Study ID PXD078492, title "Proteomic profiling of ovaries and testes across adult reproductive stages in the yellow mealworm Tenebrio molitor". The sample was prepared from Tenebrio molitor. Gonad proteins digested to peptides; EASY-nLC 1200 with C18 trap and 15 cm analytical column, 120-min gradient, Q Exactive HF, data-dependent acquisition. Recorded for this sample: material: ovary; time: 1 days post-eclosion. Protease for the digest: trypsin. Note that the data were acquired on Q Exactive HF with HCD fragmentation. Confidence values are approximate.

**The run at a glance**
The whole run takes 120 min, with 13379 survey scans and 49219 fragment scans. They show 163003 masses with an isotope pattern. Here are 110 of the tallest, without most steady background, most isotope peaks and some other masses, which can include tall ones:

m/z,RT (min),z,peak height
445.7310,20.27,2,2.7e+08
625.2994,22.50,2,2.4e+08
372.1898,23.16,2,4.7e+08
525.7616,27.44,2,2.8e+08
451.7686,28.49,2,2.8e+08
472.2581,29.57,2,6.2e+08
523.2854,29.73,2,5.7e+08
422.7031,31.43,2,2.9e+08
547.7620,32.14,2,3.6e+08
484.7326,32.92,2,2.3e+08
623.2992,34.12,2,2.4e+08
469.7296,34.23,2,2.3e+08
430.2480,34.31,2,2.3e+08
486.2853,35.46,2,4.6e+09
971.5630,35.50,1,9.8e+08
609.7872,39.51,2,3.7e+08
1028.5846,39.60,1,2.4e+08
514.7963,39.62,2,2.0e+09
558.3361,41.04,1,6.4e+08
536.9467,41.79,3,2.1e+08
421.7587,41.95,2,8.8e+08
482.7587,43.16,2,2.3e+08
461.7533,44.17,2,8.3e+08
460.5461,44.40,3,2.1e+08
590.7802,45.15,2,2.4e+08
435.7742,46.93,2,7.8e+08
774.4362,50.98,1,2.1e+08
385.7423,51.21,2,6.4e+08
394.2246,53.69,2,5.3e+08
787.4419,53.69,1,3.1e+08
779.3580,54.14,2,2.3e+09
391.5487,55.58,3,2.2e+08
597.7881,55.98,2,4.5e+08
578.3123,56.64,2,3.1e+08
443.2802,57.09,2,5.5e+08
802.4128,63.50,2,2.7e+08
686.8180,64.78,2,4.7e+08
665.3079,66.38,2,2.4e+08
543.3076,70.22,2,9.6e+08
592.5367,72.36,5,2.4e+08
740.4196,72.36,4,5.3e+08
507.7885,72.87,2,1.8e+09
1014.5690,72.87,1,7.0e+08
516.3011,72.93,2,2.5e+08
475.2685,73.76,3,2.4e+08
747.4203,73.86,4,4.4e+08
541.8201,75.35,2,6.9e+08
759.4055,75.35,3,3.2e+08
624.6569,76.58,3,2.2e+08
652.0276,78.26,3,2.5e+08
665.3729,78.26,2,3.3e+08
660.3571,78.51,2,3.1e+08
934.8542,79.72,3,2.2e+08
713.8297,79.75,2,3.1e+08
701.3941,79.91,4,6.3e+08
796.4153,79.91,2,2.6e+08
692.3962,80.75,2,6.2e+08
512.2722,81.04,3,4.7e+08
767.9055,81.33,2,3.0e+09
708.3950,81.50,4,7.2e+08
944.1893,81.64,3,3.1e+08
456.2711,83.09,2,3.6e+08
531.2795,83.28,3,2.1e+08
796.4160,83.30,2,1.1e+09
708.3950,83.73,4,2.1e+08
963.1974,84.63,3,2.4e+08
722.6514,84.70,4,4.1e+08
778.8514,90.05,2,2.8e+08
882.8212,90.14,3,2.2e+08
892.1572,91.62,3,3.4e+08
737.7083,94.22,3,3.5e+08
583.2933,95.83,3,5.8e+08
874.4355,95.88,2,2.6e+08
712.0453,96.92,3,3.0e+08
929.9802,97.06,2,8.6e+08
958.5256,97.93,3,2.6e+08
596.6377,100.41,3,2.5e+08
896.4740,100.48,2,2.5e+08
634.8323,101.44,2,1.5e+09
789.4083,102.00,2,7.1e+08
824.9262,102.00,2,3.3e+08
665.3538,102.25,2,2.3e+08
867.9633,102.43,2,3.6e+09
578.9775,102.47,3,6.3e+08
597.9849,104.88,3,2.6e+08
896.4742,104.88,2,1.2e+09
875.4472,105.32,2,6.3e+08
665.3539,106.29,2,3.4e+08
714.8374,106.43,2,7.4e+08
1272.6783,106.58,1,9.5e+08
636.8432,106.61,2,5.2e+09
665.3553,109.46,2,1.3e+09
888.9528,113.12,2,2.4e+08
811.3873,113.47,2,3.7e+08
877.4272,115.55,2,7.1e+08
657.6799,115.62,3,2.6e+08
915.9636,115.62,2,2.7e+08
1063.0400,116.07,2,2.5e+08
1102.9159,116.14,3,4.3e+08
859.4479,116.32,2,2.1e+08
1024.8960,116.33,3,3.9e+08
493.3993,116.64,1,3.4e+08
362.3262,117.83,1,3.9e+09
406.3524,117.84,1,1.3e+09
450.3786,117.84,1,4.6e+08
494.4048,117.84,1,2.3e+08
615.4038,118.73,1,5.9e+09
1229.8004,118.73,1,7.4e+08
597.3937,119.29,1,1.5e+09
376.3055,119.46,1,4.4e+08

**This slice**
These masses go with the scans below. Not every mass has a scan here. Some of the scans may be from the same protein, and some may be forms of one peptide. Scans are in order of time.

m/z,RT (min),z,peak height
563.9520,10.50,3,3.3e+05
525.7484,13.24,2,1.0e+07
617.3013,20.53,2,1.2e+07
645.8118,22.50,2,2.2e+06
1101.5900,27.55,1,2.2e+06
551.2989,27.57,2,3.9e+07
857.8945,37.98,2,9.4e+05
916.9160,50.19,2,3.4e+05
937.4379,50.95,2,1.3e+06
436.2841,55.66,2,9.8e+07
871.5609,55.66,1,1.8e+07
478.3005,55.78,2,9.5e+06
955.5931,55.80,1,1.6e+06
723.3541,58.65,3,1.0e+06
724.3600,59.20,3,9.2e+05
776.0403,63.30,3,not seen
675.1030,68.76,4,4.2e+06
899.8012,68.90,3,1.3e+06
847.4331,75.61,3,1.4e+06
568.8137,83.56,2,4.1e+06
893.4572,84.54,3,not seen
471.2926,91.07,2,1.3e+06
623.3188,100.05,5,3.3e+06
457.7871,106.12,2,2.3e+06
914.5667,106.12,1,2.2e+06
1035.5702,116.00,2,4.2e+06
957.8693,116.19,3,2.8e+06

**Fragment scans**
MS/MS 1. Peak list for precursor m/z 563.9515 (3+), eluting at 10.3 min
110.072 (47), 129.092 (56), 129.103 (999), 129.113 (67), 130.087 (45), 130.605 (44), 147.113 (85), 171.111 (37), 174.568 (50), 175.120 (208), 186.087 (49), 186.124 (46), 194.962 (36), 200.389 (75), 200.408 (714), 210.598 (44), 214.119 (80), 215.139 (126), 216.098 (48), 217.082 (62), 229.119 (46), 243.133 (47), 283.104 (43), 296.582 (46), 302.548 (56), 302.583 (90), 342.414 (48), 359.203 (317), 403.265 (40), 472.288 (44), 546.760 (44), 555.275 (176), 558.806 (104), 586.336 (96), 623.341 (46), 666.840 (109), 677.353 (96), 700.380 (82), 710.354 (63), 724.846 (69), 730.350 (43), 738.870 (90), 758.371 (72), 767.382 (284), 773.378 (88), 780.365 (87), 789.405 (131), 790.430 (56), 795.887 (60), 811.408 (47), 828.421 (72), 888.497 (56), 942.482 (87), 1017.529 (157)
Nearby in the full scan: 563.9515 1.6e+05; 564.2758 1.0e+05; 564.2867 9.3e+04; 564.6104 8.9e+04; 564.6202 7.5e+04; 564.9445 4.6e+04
Sequence: [Carbamidomethyl]-VGGSSEVEVNEKKDR, 70% / none of these, 30%
Protein: Heat shock protein 60 (GEV33_008105, A0A8J6LIB0), if the peptide is right
Fragment ions: 129.103 a(1), 129.113 R immonium, 175.120 y(1), 186.124 a(2), 214.119 b(2), 558.806 y(9)²⁺, 666.840 y(11)²⁺, 710.354 y(12)²⁺, 730.350 y(13)-NH3²⁺, 738.870 y(13)²⁺, 758.371 b(14)²⁺, 767.382 y(14)²⁺, 888.497 y(7), 1017.529 y(8)

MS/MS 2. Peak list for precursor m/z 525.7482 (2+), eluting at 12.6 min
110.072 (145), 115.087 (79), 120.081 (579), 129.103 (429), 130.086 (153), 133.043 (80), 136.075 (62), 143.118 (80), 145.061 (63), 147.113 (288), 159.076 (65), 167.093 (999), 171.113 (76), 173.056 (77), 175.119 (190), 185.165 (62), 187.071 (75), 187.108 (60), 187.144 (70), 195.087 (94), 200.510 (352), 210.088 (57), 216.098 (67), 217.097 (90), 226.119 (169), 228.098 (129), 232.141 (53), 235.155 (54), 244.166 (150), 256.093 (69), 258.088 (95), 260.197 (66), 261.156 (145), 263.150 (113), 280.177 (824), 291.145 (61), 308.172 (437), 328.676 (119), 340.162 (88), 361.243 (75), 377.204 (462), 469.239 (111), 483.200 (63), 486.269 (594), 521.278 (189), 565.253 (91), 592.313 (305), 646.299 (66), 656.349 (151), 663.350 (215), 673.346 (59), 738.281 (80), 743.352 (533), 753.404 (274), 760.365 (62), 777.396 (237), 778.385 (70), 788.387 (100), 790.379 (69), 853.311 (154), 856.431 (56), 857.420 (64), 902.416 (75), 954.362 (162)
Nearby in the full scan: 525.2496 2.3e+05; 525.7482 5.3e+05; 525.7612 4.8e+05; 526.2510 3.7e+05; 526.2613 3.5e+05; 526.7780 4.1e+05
Sequence: FNDTEQAPK isolated at M+1, 75% / none of these, 25%
Protein: Protein CASC3 (GEV33_000923, A0A8J6HYP4), if the peptide is right
Fragment ions: 120.081 F immonium, 129.103 y(1)-H2O, 130.086 y(1)-NH3, 147.113 y(1), 244.166 y(2), 673.346 y(6), 788.387 y(7), 902.416 y(8)

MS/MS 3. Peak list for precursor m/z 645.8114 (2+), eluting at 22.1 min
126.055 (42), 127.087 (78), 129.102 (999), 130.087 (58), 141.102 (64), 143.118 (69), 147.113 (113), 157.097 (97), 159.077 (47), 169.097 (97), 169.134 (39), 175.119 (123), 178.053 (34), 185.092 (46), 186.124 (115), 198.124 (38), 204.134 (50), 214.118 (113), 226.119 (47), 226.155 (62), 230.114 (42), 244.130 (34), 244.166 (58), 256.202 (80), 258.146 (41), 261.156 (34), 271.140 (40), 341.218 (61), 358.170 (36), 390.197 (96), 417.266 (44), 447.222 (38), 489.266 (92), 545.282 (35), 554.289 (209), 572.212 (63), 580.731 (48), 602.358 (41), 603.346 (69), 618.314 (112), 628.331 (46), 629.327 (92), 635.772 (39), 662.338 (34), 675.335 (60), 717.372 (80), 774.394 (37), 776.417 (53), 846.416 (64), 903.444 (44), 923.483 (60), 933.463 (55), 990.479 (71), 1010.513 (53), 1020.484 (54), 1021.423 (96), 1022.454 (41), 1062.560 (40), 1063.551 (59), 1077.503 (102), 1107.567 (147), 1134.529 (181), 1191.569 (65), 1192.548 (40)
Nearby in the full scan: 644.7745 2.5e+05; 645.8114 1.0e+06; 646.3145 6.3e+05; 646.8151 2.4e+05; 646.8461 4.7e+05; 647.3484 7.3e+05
Sequence: [Carbamidomethyl]-VGGSSEVEVNEK, 85% / none of these, 15%
Protein: Heat shock protein 60 (GEV33_008105, A0A8J6LIB0)
Fragment ions: 129.102 a(1), 130.087 y(1)-NH3, 147.113 y(1), 157.097 b(1), 186.124 a(2), 214.118 b(2), 258.146 y(2)-H2O, 271.140 b(3), 358.170 b(4), 390.197 y(3), 489.266 y(4), 618.314 y(5), 717.372 y(6), 846.416 y(7), 933.463 y(8), 1020.484 y(9), 1077.503 y(10), 1134.529 y(11)

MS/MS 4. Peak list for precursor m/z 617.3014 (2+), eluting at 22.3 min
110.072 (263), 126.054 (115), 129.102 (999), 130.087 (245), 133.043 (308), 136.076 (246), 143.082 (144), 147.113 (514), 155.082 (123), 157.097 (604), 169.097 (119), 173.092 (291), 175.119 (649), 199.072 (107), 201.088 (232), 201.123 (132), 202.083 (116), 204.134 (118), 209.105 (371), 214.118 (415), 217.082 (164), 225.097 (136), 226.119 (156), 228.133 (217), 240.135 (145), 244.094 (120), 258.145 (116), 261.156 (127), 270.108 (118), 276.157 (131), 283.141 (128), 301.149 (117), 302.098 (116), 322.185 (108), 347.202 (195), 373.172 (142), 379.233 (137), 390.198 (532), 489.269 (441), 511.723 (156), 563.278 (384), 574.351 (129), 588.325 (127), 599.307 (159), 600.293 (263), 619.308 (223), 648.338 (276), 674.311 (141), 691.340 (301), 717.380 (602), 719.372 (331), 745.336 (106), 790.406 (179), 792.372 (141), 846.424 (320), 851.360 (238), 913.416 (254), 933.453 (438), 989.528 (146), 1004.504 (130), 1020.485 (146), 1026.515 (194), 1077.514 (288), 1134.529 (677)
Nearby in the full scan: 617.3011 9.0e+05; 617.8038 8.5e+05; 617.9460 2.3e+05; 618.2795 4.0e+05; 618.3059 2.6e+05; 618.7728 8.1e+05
Relative to scan 3, this peptide measures about 57.02 Da lighter. The peaks in common include that scan's y(3), y(4), y(6), y(7), y(8), y(9), y(10) and y(11). Moved by the same mass: scan 3's b(2) to 157.097, b(3) to 214.118, b(4) to 301.149.
Sequence: VGGSSEVEVNEK, 99%
Protein: Heat shock protein 60 (GEV33_008105, A0A8J6LIB0)
Fragment ions: 129.102 a(2), 130.087 y(1)-NH3, 147.113 y(1), 157.097 b(2), 199.072 int. SE-H2O, 202.083 int. GGS, 214.118 b(3), 217.082 int. SE, 244.094 int. NE, 258.145 y(2)-H2O, 276.157 y(2), 283.141 b(4)-H2O, 301.149 b(4), 373.172 y(3)-NH3, 390.198 y(3), 489.269 y(4), 600.293 y(5)-H2O, 717.380 y(6), 745.336 b(8), 846.424 y(7), 933.453 y(8), 1020.485 y(9), 1077.514 y(10), 1134.529 y(11)

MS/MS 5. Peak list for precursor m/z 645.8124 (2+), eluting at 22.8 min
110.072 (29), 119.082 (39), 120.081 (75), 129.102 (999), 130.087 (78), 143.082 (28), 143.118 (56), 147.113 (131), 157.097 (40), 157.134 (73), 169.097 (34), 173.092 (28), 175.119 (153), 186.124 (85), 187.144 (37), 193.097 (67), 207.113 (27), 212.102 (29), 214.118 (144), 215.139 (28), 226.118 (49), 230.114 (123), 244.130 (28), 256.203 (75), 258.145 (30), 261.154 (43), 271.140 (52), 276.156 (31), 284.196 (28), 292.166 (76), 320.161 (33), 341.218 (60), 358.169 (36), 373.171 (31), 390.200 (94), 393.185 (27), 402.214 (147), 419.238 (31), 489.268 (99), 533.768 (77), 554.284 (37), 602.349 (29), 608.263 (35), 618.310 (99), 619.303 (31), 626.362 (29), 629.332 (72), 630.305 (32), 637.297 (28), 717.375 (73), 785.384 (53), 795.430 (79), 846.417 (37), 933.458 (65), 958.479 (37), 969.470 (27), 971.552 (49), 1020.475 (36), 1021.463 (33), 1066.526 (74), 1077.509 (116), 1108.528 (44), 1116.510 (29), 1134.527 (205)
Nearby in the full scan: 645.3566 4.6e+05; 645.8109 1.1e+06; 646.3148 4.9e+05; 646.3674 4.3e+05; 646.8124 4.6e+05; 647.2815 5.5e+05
The same precursor as scan 3. Recurring here: that scan's y(4), y(5), y(6), y(7), y(8), y(9), y(10) and y(11).
Sequence: [Carbamidomethyl]-VGGSSEVEVNEK, 85% / none of these, 15%
Protein: Heat shock protein 60 (GEV33_008105, A0A8J6LIB0)
Fragment ions: 129.102 a(1), 130.087 y(1)-NH3, 147.113 y(1), 157.097 b(1), 186.124 a(2), 214.118 b(2), 258.145 y(2)-H2O, 271.140 b(3), 276.156 y(2), 358.169 b(4), 373.171 y(3)-NH3, 390.200 y(3), 489.268 y(4), 618.310 y(5), 637.297 parent-NH3²⁺, 717.375 y(6), 846.417 y(7), 933.458 y(8), 1020.475 y(9), 1077.509 y(10), 1116.510 y(11)-H2O, 1134.527 y(11)

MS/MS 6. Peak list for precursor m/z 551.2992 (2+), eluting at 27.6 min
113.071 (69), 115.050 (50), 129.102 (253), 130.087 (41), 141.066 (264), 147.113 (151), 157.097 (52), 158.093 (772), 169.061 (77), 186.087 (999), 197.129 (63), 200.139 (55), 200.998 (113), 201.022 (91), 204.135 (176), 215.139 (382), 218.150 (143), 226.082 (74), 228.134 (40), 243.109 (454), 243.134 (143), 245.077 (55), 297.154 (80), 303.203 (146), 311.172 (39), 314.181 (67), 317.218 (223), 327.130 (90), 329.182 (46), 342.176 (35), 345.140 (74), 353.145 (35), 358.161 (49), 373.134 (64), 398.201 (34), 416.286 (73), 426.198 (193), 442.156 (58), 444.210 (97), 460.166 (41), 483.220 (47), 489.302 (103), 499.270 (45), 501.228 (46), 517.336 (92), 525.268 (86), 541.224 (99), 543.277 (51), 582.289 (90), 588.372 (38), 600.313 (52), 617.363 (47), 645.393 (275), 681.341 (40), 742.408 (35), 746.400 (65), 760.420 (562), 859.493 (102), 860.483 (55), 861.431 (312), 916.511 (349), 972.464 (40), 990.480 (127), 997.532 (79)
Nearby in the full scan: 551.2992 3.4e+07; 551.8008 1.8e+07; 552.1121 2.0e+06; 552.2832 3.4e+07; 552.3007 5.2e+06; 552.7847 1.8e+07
Sequence: NAGVDGATVVAK, 99%
Protein: Heat shock protein 60 (GEV33_008105, A0A8J6LIB0)
Fragment ions: 129.102 y(1)-H2O, 130.087 y(1)-NH3, 147.113 y(1), 157.097 int. GV, 158.093 a(2), 169.061 b(2)-NH3, 186.087 b(2), 200.139 y(2)-H2O, 218.150 y(2), 226.082 b(3)-NH3, 228.134 int. AGV, 243.109 b(3), 314.181 a(4), 317.218 y(3), 329.182 int. GATV, 342.176 b(4), 345.140 int. DGAT, 416.286 y(4), 517.336 y(5), 588.372 y(6), 645.393 y(7), 742.408 y(8)-H2O, 760.420 y(8), 859.493 y(9), 916.511 y(10)
Apparently also in the isolation window: LEDEQSVVGK, 2+, precursor 552.28. Ions: 204.135 y(2), 243.134 b(2), 303.203 y(3), 358.161 b(3), 489.302 y(5), 617.363 y(6), 746.400 y(7), 861.431 y(8), 990.480 y(9)

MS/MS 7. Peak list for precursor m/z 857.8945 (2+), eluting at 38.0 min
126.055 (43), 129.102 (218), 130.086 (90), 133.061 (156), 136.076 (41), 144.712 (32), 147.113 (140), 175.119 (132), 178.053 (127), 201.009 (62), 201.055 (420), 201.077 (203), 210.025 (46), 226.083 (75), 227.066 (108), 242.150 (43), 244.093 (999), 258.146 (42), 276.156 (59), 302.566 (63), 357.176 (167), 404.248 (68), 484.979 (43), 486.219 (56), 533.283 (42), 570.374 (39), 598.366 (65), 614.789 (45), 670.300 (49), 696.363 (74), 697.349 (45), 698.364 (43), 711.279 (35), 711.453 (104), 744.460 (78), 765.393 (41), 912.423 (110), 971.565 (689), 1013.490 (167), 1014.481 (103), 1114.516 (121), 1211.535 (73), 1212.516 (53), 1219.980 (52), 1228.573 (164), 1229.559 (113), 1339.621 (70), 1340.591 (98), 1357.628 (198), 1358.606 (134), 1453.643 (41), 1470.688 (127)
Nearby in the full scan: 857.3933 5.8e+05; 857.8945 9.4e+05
Sequence: DQIENTTSEYEKEK isolated at M+1, 99%
Protein: Heat shock protein 60 (GEV33_008105, A0A8J6LIB0)
Fragment ions: 129.102 y(1)-H2O, 130.086 y(1)-NH3, 136.076 Y immonium, 147.113 y(1), 226.083 b(2)-H2O, 227.066 b(2)-NH3, 242.150 int. QI, 244.093 b(2), 258.146 y(2)-H2O, 276.156 y(2), 357.176 b(3), 404.248 y(3), 486.219 b(4), 533.283 y(4), 614.789 y(10)²⁺, 670.300 y(11)-H2O²⁺, 696.363 y(5), 912.423 y(7), 1013.490 y(8), 1114.516 y(9), 1211.535 y(10)-NH3, 1228.573 y(10), 1339.621 y(11)-H2O, 1340.591 y(11)-NH3, 1357.628 y(11), 1453.643 y(12)-NH3, 1470.688 y(12)

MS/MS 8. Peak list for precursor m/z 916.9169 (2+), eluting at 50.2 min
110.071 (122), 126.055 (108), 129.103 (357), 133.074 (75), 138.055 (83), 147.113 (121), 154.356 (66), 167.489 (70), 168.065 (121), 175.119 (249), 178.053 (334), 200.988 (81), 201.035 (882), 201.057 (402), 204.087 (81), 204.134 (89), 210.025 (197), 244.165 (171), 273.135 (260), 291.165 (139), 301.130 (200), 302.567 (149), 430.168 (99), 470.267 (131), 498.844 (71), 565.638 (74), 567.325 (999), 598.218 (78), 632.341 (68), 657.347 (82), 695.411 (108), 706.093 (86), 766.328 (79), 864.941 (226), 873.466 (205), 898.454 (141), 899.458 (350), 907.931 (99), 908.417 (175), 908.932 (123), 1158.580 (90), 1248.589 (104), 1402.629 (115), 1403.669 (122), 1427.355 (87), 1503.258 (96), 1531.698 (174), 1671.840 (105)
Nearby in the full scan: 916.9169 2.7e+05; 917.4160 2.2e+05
Sequence: NWEDEDAYNKPPPTR isolated at M+1, 99%
Protein: Protein CASC3 (GEV33_000923, A0A8J6HYP4)
Fragment ions: 175.119 y(1), 273.135 a(2), 301.130 b(2), 430.168 b(3), 470.267 y(4), 567.325 y(5), 695.411 y(6), 1158.580 y(10), 1402.629 y(12), 1531.698 y(13)

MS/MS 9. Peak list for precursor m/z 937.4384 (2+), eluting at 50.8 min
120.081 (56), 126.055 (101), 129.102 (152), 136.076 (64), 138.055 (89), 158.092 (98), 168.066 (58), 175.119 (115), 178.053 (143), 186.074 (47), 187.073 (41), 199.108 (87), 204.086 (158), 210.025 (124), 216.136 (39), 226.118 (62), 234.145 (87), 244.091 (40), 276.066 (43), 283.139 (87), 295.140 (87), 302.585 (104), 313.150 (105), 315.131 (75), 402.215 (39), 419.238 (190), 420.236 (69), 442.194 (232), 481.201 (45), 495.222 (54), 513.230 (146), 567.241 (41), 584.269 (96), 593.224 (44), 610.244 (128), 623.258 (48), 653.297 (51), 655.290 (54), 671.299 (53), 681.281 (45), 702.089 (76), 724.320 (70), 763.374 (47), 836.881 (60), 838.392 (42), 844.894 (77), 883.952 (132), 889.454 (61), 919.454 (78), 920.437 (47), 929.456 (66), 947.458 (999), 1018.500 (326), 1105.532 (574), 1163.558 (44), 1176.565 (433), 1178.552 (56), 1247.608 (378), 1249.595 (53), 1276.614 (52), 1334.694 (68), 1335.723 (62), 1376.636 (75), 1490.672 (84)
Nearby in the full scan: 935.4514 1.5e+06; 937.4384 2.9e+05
Sequence: NAPTNEAASAPSSQEPFR, 99%
Protein: Protein CASC3 (GEV33_000923, A0A8J6HYP4)
Fragment ions: 120.081 F immonium, 158.092 a(2), 175.119 y(1), 199.108 int. PT, 244.091 int. NE, 283.139 b(3), 295.140 int. PTN-H2O, 313.150 int. PTN, 315.131 int. NEA, 402.215 y(3)-NH3, 419.238 y(3), 442.194 int. PTNE, 481.201 b(5)-NH3, 513.230 int. PTNEA, 584.269 int. PTNEAA, 610.244 b(6)-NH3, 681.281 b(7)-NH3, 763.374 y(6), 844.894 y(16)²⁺, 929.456 y(8)-H2O, 947.458 y(8), 1018.500 y(9), 1105.532 y(10), 1176.565 y(11), 1247.608 y(12), 1376.636 y(13), 1490.672 y(14)

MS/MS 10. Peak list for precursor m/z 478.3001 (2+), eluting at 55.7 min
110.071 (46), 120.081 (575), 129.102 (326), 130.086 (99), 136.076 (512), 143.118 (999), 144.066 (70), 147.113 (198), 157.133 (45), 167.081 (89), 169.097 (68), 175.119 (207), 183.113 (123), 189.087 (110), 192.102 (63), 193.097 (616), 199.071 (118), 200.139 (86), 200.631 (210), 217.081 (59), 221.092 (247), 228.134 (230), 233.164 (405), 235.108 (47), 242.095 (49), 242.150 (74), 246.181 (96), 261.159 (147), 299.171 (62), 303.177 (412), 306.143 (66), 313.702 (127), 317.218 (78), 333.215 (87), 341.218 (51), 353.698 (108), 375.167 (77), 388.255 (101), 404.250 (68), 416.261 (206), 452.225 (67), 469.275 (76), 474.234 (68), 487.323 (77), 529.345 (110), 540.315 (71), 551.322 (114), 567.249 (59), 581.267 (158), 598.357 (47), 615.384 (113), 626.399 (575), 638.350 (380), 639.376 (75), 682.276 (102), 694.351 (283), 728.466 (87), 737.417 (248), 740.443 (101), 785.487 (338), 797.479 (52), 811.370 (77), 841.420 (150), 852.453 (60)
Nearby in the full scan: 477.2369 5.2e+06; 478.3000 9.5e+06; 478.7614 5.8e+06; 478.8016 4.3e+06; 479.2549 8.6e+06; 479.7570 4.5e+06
Sequence: [Carbamidomethyl]-IGLQVAAVK, 85% / none of these, 15%
Protein: Heat shock protein 60 (GEV33_008105, A0A8J6LIB0)
Fragment ions: 129.102 y(1)-H2O, 130.086 y(1)-NH3, 143.118 a(1), 147.113 y(1), 200.139 a(2), 228.134 b(2), 242.150 int. VAA, 246.181 y(2), 299.171 int. GLQ, 317.218 y(3), 341.218 b(3), 388.255 y(4), 469.275 b(4), 487.323 y(5), 551.322 b(5)-NH3, 598.357 y(6)-NH3, 615.384 y(6), 639.376 b(6), 728.466 y(7), 785.487 y(8)

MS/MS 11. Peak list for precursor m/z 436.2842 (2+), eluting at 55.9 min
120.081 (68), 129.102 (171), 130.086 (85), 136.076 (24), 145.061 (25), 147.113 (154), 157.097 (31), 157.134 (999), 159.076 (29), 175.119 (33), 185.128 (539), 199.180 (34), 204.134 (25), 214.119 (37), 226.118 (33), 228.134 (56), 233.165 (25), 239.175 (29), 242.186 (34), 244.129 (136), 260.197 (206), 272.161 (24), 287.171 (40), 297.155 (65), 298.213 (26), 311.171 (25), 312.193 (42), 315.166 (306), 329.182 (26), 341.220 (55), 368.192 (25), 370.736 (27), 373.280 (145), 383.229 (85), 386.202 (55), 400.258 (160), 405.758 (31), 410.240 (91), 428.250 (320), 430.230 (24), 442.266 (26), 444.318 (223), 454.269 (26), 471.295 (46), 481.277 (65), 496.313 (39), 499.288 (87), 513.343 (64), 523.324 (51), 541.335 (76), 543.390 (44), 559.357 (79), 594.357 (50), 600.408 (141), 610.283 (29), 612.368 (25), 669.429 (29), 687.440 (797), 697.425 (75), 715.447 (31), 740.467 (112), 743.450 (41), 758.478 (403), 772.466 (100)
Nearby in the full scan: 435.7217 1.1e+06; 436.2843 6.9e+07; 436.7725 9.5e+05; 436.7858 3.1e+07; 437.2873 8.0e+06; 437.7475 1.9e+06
Sequence: LASGVALLK, 99%
Protein: Heat shock protein 60 (GEV33_008105, A0A8J6LIB0)
Fragment ions: 129.102 y(1)-H2O, 130.086 y(1)-NH3, 145.061 int. SG, 147.113 y(1), 157.097 int. GV, 157.134 a(2), 159.076 int. AS, 185.128 b(2), 226.118 int. SGV-H2O, 228.134 int. GVA, 242.186 y(2)-H2O, 244.129 int. SGV, 260.197 y(2), 272.161 b(3), 298.213 int. ALL, 311.171 b(4)-H2O, 315.166 int. ASGV, 329.182 b(4), 341.220 int. GVAL, 370.736 y(8)-H2O²⁺, 373.280 y(3), 400.258 a(5), 410.240 b(5)-H2O, 428.250 b(5), 444.318 y(4), 471.295 a(6), 481.277 b(6)-H2O, 499.288 b(6), 543.390 y(5), 594.357 b(7)-H2O, 600.408 y(6), 612.368 b(7), 669.429 y(7)-H2O, 687.440 y(7), 740.467 y(8)-H2O, 758.478 y(8)

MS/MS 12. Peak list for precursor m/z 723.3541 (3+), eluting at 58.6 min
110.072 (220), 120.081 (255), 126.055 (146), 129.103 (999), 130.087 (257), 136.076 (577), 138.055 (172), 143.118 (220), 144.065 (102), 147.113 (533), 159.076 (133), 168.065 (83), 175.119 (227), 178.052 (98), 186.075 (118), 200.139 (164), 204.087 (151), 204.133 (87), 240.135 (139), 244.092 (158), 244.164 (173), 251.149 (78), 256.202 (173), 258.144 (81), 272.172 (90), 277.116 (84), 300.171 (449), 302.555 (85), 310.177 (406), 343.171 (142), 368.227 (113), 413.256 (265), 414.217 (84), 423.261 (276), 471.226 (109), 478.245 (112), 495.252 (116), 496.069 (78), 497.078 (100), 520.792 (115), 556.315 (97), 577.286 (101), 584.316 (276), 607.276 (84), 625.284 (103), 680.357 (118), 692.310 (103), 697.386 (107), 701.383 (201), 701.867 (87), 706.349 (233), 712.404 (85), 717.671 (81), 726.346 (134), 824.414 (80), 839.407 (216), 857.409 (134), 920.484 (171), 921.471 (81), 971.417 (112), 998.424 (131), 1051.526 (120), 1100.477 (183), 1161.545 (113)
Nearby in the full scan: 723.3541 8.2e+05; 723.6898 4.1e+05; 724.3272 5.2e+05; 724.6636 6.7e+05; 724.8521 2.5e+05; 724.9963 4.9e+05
Sequence: RADQIKDQIENTTSEYEK, 99%
Protein: Heat shock protein 60 (GEV33_008105, A0A8J6LIB0)
Fragment ions: 129.103 y(1)-H2O, 130.087 y(1)-NH3, 136.076 Y immonium, 147.113 y(1), 258.144 y(2)-H2O, 343.171 b(3), 414.217 b(7)²⁺, 471.226 b(4), 478.245 b(8)²⁺, 556.315 a(5), 584.316 b(5), 607.276 y(10)²⁺, 712.404 b(6), 717.671 parent-NH3³⁺, 971.417 y(8), 1051.526 b(9)-NH3, 1100.477 y(9)

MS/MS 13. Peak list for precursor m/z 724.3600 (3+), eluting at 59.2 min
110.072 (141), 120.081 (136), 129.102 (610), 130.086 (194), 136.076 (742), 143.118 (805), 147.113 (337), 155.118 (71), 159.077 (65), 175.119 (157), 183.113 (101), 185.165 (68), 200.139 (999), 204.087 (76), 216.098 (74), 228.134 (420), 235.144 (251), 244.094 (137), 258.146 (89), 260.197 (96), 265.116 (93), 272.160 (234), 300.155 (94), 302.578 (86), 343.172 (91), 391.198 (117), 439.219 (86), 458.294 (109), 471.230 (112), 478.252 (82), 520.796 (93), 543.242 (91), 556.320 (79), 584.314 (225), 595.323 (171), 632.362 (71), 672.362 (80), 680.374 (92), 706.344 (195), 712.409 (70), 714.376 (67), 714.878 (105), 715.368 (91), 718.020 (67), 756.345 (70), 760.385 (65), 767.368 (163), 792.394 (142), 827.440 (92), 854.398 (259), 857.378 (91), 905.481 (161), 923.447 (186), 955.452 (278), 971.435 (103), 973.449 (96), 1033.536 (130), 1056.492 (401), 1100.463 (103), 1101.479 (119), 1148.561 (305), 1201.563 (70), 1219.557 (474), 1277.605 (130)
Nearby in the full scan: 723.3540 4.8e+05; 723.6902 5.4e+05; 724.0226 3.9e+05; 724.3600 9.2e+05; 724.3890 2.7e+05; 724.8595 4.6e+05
Sequence: RADQIKDQIENTTSEYEK isolated at M+3, 99%
Protein: Heat shock protein 60 (GEV33_008105, A0A8J6LIB0)
Fragment ions: 129.102 y(1)-H2O, 130.086 y(1)-NH3, 136.076 Y immonium, 147.113 y(1), 258.146 y(2)-H2O, 343.172 b(3), 439.219 y(3), 471.230 b(4), 478.252 b(8)²⁺, 556.320 a(5), 584.314 b(5), 712.409 b(6), 756.345 y(6), 792.394 b(14)-NH3²⁺, 827.440 b(7), 971.435 y(8), 1100.463 y(9)

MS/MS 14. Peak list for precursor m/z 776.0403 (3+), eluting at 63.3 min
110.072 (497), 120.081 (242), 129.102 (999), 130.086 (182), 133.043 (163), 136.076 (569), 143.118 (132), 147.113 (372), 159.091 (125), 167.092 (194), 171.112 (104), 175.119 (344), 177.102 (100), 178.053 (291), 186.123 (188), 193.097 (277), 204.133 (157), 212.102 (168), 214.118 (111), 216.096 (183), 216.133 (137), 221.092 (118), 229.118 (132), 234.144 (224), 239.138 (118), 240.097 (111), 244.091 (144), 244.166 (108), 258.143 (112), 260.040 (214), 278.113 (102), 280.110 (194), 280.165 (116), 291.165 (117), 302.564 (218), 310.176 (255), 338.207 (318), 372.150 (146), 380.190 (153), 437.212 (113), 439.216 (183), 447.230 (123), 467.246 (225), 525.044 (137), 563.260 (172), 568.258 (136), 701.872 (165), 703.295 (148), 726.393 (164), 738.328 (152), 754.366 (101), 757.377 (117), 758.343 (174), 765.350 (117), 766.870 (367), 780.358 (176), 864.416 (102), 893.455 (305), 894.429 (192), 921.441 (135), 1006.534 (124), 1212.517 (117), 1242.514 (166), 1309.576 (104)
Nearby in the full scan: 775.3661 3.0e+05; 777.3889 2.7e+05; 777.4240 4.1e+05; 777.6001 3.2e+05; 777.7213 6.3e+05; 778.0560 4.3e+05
Sequence: [Carbamidomethyl]-ADQIKDQIENTTSEYEKEK, 25% / AD[Carbamidomethyl]QIKDQIENTTSEYEKEK, 10% / none of these, 65%
Localization is not certain.
Protein: Heat shock protein 60 (GEV33_008105, A0A8J6LIB0), if the peptide is right
Fragment ions under the best match: 129.102 y(1)-H2O, 130.086 y(1)-NH3, 136.076 Y immonium, 147.113 y(1), 216.096 a(2), 244.091 b(2), 258.143 y(2)-H2O, 372.150 b(3), 894.429 y(7)-H2O, 921.441 y(15)²⁺

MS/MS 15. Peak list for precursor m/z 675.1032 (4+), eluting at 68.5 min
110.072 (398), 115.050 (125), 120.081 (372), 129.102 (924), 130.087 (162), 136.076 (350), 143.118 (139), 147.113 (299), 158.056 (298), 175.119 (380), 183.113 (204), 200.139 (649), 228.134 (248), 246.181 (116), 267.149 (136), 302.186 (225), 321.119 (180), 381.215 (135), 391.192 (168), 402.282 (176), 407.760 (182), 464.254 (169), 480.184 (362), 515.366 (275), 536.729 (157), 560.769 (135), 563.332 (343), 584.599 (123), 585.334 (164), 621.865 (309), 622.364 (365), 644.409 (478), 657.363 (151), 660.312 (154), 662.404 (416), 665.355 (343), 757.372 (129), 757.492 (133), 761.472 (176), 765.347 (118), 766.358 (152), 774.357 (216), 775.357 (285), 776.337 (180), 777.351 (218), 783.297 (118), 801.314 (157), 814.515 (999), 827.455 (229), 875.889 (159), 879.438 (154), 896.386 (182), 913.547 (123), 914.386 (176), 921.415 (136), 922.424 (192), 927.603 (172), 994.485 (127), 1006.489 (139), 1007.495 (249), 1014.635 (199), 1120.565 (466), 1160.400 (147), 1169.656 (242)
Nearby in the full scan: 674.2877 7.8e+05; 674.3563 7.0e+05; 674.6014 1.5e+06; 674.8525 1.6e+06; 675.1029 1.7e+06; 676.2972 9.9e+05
Sequence: C[Carbamidomethyl]SHSLDTIKPANNDQSIGIEIVKR isolated at M+2, 99%
Protein: Heat shock protein 60 (GEV33_008105, A0A8J6LIB0)
Fragment ions: 110.072 H immonium, 175.119 y(1), 402.282 y(3), 407.760 y(7)²⁺, 515.366 y(4), 563.332 y(10)-NH3²⁺, 644.409 y(5), 757.492 y(6), 777.351 b(14)²⁺, 801.314 b(7), 814.515 y(7), 827.455 y(15)²⁺, 875.889 b(16)-H2O²⁺, 896.386 b(8)-H2O, 927.603 y(8), 1014.635 y(9)

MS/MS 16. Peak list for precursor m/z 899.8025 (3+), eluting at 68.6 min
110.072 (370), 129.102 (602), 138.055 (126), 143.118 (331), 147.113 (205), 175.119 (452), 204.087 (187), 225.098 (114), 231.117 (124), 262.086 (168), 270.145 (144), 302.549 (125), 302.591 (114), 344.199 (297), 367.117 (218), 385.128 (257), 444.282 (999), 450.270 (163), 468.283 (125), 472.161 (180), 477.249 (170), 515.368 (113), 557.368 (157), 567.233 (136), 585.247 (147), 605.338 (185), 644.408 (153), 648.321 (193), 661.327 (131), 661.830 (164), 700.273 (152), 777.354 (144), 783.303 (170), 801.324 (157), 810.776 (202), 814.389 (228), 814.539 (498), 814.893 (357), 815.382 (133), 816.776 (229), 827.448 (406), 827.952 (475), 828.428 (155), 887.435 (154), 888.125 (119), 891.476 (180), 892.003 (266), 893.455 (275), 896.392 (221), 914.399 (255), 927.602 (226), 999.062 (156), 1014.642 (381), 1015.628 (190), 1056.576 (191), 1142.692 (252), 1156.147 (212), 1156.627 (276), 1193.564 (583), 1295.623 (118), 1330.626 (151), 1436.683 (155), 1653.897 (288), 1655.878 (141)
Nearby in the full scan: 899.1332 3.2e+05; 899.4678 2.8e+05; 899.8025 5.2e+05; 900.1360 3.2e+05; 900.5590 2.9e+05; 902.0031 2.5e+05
Sequence: C[Carbamidomethyl]SHSLDTIKPANNDQSIGIEIVKR isolated at M+2, 98%
Protein: Heat shock protein 60 (GEV33_008105, A0A8J6LIB0)
Fragment ions: 110.072 H immonium, 175.119 y(1), 367.117 b(3)-H2O, 385.128 b(3), 472.161 b(4), 515.368 y(4), 567.233 b(5)-H2O, 585.247 b(5), 644.408 y(5), 700.273 b(6), 777.354 b(14)²⁺, 783.303 b(7)-H2O, 801.324 b(7), 816.776 y(22)³⁺, 827.448 y(15)²⁺, 827.952 y(15)²⁺ 13C, 893.455 parent-NH3³⁺, 896.392 b(8)-H2O, 914.399 b(8), 927.602 y(8), 1014.642 y(9), 1142.692 y(10), 1156.147 y(21)²⁺, 1193.564 b(11)-NH3, 1653.897 y(15)

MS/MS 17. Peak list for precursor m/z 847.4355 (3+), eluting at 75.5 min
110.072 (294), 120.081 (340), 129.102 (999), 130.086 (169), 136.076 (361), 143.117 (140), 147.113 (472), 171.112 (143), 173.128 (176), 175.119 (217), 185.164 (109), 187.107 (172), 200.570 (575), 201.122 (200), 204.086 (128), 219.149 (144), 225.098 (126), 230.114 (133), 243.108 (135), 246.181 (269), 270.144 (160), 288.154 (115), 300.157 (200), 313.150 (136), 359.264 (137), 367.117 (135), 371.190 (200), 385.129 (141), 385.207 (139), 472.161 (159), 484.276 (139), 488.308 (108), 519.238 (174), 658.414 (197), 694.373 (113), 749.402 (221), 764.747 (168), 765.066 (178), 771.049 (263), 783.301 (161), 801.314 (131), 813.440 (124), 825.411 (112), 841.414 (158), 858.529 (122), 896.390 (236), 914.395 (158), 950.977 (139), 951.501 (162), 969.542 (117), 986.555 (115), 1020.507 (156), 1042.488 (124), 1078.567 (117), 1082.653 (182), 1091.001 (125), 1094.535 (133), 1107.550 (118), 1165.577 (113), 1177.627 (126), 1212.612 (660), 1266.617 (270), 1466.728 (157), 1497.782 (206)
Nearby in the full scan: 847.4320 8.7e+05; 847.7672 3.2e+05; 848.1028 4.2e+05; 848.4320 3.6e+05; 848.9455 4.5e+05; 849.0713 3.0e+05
Sequence: C[Carbamidomethyl]SHSLDTIKPANNDQSIGIEIVK isolated at M+1, 99%
Protein: Heat shock protein 60 (GEV33_008105, A0A8J6LIB0)
Fragment ions: 110.072 H immonium, 129.102 y(1)-H2O, 130.086 y(1)-NH3, 147.113 y(1), 246.181 y(2), 300.157 int. GIE, 359.264 y(3), 367.117 b(3)-H2O, 385.129 b(3), 472.161 b(4), 488.308 y(4), 658.414 y(6), 749.402 y(14)²⁺, 764.747 y(21)³⁺, 783.301 b(7)-H2O, 801.314 b(7), 813.440 y(15)²⁺, 841.414 parent-NH3³⁺, 858.529 y(8), 896.390 b(8)-H2O, 914.395 b(8), 1042.488 b(9), 1091.001 b(20)²⁺, 1497.782 y(14)

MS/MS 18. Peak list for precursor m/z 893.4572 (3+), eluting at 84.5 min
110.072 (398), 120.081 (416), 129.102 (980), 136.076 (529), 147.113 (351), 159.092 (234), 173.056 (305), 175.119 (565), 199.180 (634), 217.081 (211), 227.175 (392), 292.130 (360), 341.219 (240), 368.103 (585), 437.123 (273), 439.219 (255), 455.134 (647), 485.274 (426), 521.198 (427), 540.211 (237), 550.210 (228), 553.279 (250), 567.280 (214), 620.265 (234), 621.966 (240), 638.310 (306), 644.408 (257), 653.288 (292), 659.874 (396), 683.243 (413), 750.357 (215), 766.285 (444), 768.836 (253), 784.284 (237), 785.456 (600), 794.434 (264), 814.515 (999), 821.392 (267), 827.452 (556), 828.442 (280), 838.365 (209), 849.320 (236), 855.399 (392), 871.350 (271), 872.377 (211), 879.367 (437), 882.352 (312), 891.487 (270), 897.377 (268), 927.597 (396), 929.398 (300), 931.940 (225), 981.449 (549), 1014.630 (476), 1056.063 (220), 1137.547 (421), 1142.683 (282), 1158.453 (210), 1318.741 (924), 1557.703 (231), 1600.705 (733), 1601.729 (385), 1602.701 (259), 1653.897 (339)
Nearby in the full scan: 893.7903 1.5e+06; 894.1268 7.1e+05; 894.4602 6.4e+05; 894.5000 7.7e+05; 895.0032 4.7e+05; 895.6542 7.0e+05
Sequence: C[Pyro-carbamidomethyl]SHSLDTIKPANNDQSIGIEIVKR, 70% / none of these, 30%
Protein: Heat shock protein 60 (GEV33_008105, A0A8J6LIB0), if the peptide is right
Fragment ions: 110.072 H immonium, 175.119 y(1), 368.103 b(3), 437.123 b(4)-H2O, 455.134 b(4), 550.210 b(5)-H2O, 644.408 y(5), 683.243 b(6), 766.285 b(7)-H2O, 768.836 b(14)²⁺, 784.284 b(7), 814.515 y(7), 827.452 y(15)²⁺, 879.367 b(8)-H2O, 891.487 y(16)²⁺, 897.377 b(8), 927.597 y(8), 1014.630 y(9), 1056.063 y(19)²⁺, 1142.683 y(10), 1653.897 y(15)

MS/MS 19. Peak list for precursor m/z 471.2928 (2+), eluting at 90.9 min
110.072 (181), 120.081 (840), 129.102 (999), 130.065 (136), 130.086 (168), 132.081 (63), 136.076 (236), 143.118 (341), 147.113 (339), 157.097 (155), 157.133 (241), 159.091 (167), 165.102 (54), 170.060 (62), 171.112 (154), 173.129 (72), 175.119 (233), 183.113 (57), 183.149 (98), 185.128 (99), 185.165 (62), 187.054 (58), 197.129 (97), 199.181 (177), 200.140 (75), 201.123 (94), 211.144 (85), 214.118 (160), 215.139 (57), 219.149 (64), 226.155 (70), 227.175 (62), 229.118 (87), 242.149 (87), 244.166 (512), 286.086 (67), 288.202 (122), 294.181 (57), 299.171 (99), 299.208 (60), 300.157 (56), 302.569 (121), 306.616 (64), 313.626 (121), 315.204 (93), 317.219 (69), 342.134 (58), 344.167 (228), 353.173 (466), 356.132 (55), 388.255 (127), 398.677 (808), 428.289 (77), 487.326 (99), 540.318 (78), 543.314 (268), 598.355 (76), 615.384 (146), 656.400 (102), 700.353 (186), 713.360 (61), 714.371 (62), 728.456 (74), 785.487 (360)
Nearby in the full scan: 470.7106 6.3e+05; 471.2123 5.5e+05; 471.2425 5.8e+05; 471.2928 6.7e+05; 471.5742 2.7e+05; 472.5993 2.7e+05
Relative to scan 10, this peptide measures about 14.01 Da lighter. Recurring here: scan 10's y(1), y(3), y(4), y(5), y(6) and y(8). Moved by the same mass: that scan's b(2) to 214.118.
Sequence: [Carbamyl]-IGLQVAAVK, 85% / none of these, 15%
Protein: Heat shock protein 60 (GEV33_008105, A0A8J6LIB0)
Fragment ions: 129.102 a(1), 130.086 y(1)-NH3, 147.113 y(1), 157.097 b(1), 214.118 b(2), 242.149 int. VAA, 244.166 y(5)²⁺, 299.171 int. GLQ, 299.208 a(3), 317.219 y(3), 388.255 y(4), 487.326 y(5), 598.355 y(6)-NH3, 615.384 y(6), 785.487 y(8)

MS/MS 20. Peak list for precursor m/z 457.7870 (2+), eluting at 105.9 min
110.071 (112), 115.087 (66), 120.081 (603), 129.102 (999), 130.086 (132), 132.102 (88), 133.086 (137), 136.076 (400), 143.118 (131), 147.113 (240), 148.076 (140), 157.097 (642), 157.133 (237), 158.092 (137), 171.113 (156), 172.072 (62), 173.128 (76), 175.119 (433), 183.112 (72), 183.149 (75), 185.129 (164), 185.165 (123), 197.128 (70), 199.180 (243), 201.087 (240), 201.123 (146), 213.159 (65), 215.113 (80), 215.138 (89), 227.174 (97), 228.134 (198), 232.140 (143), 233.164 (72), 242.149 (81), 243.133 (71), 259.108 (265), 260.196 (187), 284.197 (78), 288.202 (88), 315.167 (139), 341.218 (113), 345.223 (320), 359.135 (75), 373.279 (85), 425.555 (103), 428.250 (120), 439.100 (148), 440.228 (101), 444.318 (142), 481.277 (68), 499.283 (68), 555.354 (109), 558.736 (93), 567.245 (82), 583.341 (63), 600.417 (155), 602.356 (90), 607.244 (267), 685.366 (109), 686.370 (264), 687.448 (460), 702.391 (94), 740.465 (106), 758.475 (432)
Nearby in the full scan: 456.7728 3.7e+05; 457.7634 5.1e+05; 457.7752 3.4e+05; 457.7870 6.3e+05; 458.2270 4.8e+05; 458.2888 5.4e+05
Against scan 11, this peptide measures about 43.01 Da heavier. Shared peaks include scan 11's y(1), y(2), y(3), y(4), y(6), y(7) and y(8). Moved by the same mass: that scan's b(2) to 228.134, b(3) to 315.167.
Sequence: [Carbamyl]-LASGVALLK, 90%
Protein: Heat shock protein 60 (GEV33_008105, A0A8J6LIB0)
Fragment ions: 129.102 a(1), 130.086 y(1)-NH3, 147.113 y(1), 157.097 b(1), 228.134 b(2), 260.196 y(2), 284.197 int. VAL, 315.167 b(3), 341.218 int. GVAL, 373.279 y(3), 444.318 y(4), 600.417 y(6), 687.448 y(7), 740.465 y(8)-H2O, 758.475 y(8)

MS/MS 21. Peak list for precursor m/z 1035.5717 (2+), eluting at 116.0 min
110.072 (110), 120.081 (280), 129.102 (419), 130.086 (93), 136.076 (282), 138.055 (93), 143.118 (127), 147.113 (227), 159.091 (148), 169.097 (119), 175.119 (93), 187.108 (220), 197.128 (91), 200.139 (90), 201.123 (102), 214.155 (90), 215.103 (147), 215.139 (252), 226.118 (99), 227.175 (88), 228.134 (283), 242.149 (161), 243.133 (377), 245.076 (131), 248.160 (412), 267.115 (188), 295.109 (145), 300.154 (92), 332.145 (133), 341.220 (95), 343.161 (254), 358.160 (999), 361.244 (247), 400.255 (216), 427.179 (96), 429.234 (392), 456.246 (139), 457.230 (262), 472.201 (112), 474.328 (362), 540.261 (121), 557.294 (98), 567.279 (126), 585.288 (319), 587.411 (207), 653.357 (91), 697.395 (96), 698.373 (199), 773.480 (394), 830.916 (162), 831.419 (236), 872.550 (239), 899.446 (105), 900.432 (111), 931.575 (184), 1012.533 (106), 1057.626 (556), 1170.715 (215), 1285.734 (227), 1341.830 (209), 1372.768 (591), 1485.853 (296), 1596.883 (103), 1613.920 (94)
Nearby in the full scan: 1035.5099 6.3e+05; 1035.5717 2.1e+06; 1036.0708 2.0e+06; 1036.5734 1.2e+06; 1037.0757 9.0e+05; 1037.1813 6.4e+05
Sequence: LEDVQLSDLGQVGEILITK, 99%
Protein: Heat shock protein 60 (GEV33_008105, A0A8J6LIB0)
Fragment ions: 129.102 y(1)-H2O, 130.086 y(1)-NH3, 147.113 y(1), 187.108 int. DV-CO, 200.139 int. VQ-CO, 201.123 int. LS, 214.155 int. QL-CO, 215.103 int. DV, 215.139 a(2), 227.175 int. IL, 228.134 int. VQ, 242.149 int. QL, 243.133 b(2), 245.076 int. ED, 248.160 y(2), 300.154 int. GEI, 341.220 int. VQL, 343.161 int. DVQ, 358.160 b(3), 361.244 y(3), 429.234 a(4), 456.246 int. DVQL, 457.230 b(4), 472.201 int. EDVQ, 474.328 y(4), 557.294 a(5), 567.279 b(5)-H2O, 585.288 b(5), 587.411 y(5), 698.373 b(6), 773.480 y(7), 872.550 y(8), 900.432 b(8), 1057.626 y(10), 1170.715 y(11), 1285.734 y(12), 1372.768 y(13), 1485.853 y(14), 1596.883 y(15)-NH3, 1613.920 y(15)

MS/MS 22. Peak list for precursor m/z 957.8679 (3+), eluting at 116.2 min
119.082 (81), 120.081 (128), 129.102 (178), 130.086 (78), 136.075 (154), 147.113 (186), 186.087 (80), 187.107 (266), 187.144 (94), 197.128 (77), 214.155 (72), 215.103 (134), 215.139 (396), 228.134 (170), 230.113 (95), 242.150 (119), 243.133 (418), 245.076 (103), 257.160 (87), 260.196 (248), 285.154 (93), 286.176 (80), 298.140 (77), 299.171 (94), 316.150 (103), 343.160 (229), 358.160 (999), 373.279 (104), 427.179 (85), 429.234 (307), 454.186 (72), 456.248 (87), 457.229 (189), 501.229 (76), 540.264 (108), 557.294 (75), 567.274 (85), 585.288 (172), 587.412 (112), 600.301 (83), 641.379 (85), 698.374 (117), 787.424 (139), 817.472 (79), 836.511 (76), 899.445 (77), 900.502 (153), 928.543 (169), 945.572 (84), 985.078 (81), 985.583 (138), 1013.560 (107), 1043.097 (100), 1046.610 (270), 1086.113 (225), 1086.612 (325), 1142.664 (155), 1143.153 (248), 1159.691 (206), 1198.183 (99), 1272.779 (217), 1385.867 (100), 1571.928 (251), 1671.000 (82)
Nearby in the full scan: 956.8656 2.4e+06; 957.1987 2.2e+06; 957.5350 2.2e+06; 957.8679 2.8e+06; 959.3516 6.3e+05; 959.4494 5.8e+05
Sequence: LEDVQLSDLGQVGEILITKDDTLILK isolated at M+3, 99%
Protein: Heat shock protein 60 (GEV33_008105, A0A8J6LIB0)
Fragment ions: 129.102 y(1)-H2O, 130.086 y(1)-NH3, 147.113 y(1), 186.087 int. GQ, 187.107 int. DV-CO, 187.144 y(3)²⁺, 214.155 int. QL-CO, 215.103 int. DV, 215.139 a(2), 228.134 int. VQ, 242.150 int. QL, 243.133 b(2), 245.076 int. ED, 260.196 y(2), 285.154 int. GQV, 298.140 int. LSD-H2O, 299.171 int. LGQ, 316.150 int. LSD, 343.160 int. DVQ, 358.160 b(3), 373.279 y(3), 429.234 a(4), 456.248 int. DVQL, 457.229 b(4), 557.294 a(5), 567.274 b(5)-H2O, 585.288 b(5), 587.412 y(5), 698.374 b(6), 817.472 y(7), 928.543 y(17)²⁺, 945.572 y(8), 985.078 y(18)²⁺, 985.583 y(18)²⁺ 13C, 1046.610 y(9), 1086.113 y(20)²⁺, 1086.612 y(20)²⁺ 13C, 1142.664 y(21)²⁺, 1159.691 y(10), 1198.183 y(22)-NH3²⁺, 1272.779 y(11), 1385.867 y(12), 1571.928 y(14), 1671.000 y(15)

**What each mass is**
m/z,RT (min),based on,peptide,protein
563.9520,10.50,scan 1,[Carbamidomethyl]-VGGSSEVEVNEKKDR (uncertain),"Heat shock protein 60 (A0A8J6LIB0), if the peptide is right"
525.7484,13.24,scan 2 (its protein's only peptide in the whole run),FNDTEQAPK isolated at M+1 (uncertain),"Protein CASC3 (A0A8J6HYP4), if the peptide is right (rests on one peptide)"
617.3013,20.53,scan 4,VGGSSEVEVNEK,Heat shock protein 60 (A0A8J6LIB0)
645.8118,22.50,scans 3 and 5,[Carbamidomethyl]-VGGSSEVEVNEK,Heat shock protein 60 (A0A8J6LIB0)
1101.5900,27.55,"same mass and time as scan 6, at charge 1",NAGVDGATVVAK,Heat shock protein 60 (A0A8J6LIB0)
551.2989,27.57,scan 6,NAGVDGATVVAK,Heat shock protein 60 (A0A8J6LIB0)
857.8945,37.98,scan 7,DQIENTTSEYEKEK isolated at M+1,Heat shock protein 60 (A0A8J6LIB0)
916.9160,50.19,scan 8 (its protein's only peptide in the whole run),NWEDEDAYNKPPPTR isolated at M+1,Protein CASC3 (A0A8J6HYP4) (rests on one peptide)
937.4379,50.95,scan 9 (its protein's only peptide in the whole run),NAPTNEAASAPSSQEPFR,Protein CASC3 (A0A8J6HYP4) (rests on one peptide)
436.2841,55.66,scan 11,LASGVALLK,Heat shock protein 60 (A0A8J6LIB0)
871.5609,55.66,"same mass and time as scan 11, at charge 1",LASGVALLK,Heat shock protein 60 (A0A8J6LIB0)
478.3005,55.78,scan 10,[Carbamidomethyl]-IGLQVAAVK,Heat shock protein 60 (A0A8J6LIB0)
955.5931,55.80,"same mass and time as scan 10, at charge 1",[Carbamidomethyl]-IGLQVAAVK,Heat shock protein 60 (A0A8J6LIB0)
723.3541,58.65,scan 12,RADQIKDQIENTTSEYEK,Heat shock protein 60 (A0A8J6LIB0)
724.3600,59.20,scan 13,RADQIKDQIENTTSEYEK isolated at M+3,Heat shock protein 60 (A0A8J6LIB0)
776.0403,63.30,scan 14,[Carbamidomethyl]-ADQIKDQIENTTSEYEKEK (only a guess),"Heat shock protein 60 (A0A8J6LIB0), if the peptide is right"
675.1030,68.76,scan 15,C[Carbamidomethyl]SHSLDTIKPANNDQSIGIEIVKR isolated at M+2,Heat shock protein 60 (A0A8J6LIB0)
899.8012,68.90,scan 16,C[Carbamidomethyl]SHSLDTIKPANNDQSIGIEIVKR isolated at M+2,Heat shock protein 60 (A0A8J6LIB0)
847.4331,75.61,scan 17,C[Carbamidomethyl]SHSLDTIKPANNDQSIGIEIVK isolated at M+1,Heat shock protein 60 (A0A8J6LIB0)
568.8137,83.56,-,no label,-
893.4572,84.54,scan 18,C[Pyro-carbamidomethyl]SHSLDTIKPANNDQSIGIEIVKR (uncertain),"Heat shock protein 60 (A0A8J6LIB0), if the peptide is right"
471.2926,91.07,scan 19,[Carbamyl]-IGLQVAAVK,Heat shock protein 60 (A0A8J6LIB0)
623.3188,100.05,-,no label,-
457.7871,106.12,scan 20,[Carbamyl]-LASGVALLK,Heat shock protein 60 (A0A8J6LIB0)
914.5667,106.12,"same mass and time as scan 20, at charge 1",[Carbamyl]-LASGVALLK,Heat shock protein 60 (A0A8J6LIB0)
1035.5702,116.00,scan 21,LEDVQLSDLGQVGEILITK,Heat shock protein 60 (A0A8J6LIB0)
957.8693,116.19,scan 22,LEDVQLSDLGQVGEILITKDDTLILK isolated at M+3,Heat shock protein 60 (A0A8J6LIB0)

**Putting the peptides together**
- Scans 3, 4, 5, 6, 7, 10, 11, 12, 13, 15, 16, 17, 19, 20, 21 and 22: 10 peptides of Heat shock protein 60 (GEV33_008105, A0A8J6LIB0). These scans cover residues 62-70, 103-128, 139-158, 166-186, 216-239 and 251-262 of its 342 residues. Scans 1, 14 and 18 may belong here too.
- Scans 8 and 9: 2 peptides of Protein CASC3 (GEV33_000923, A0A8J6HYP4). These scans cover residues 101-115 and 173-190 of its 241 residues. Scan 2 may belong here too.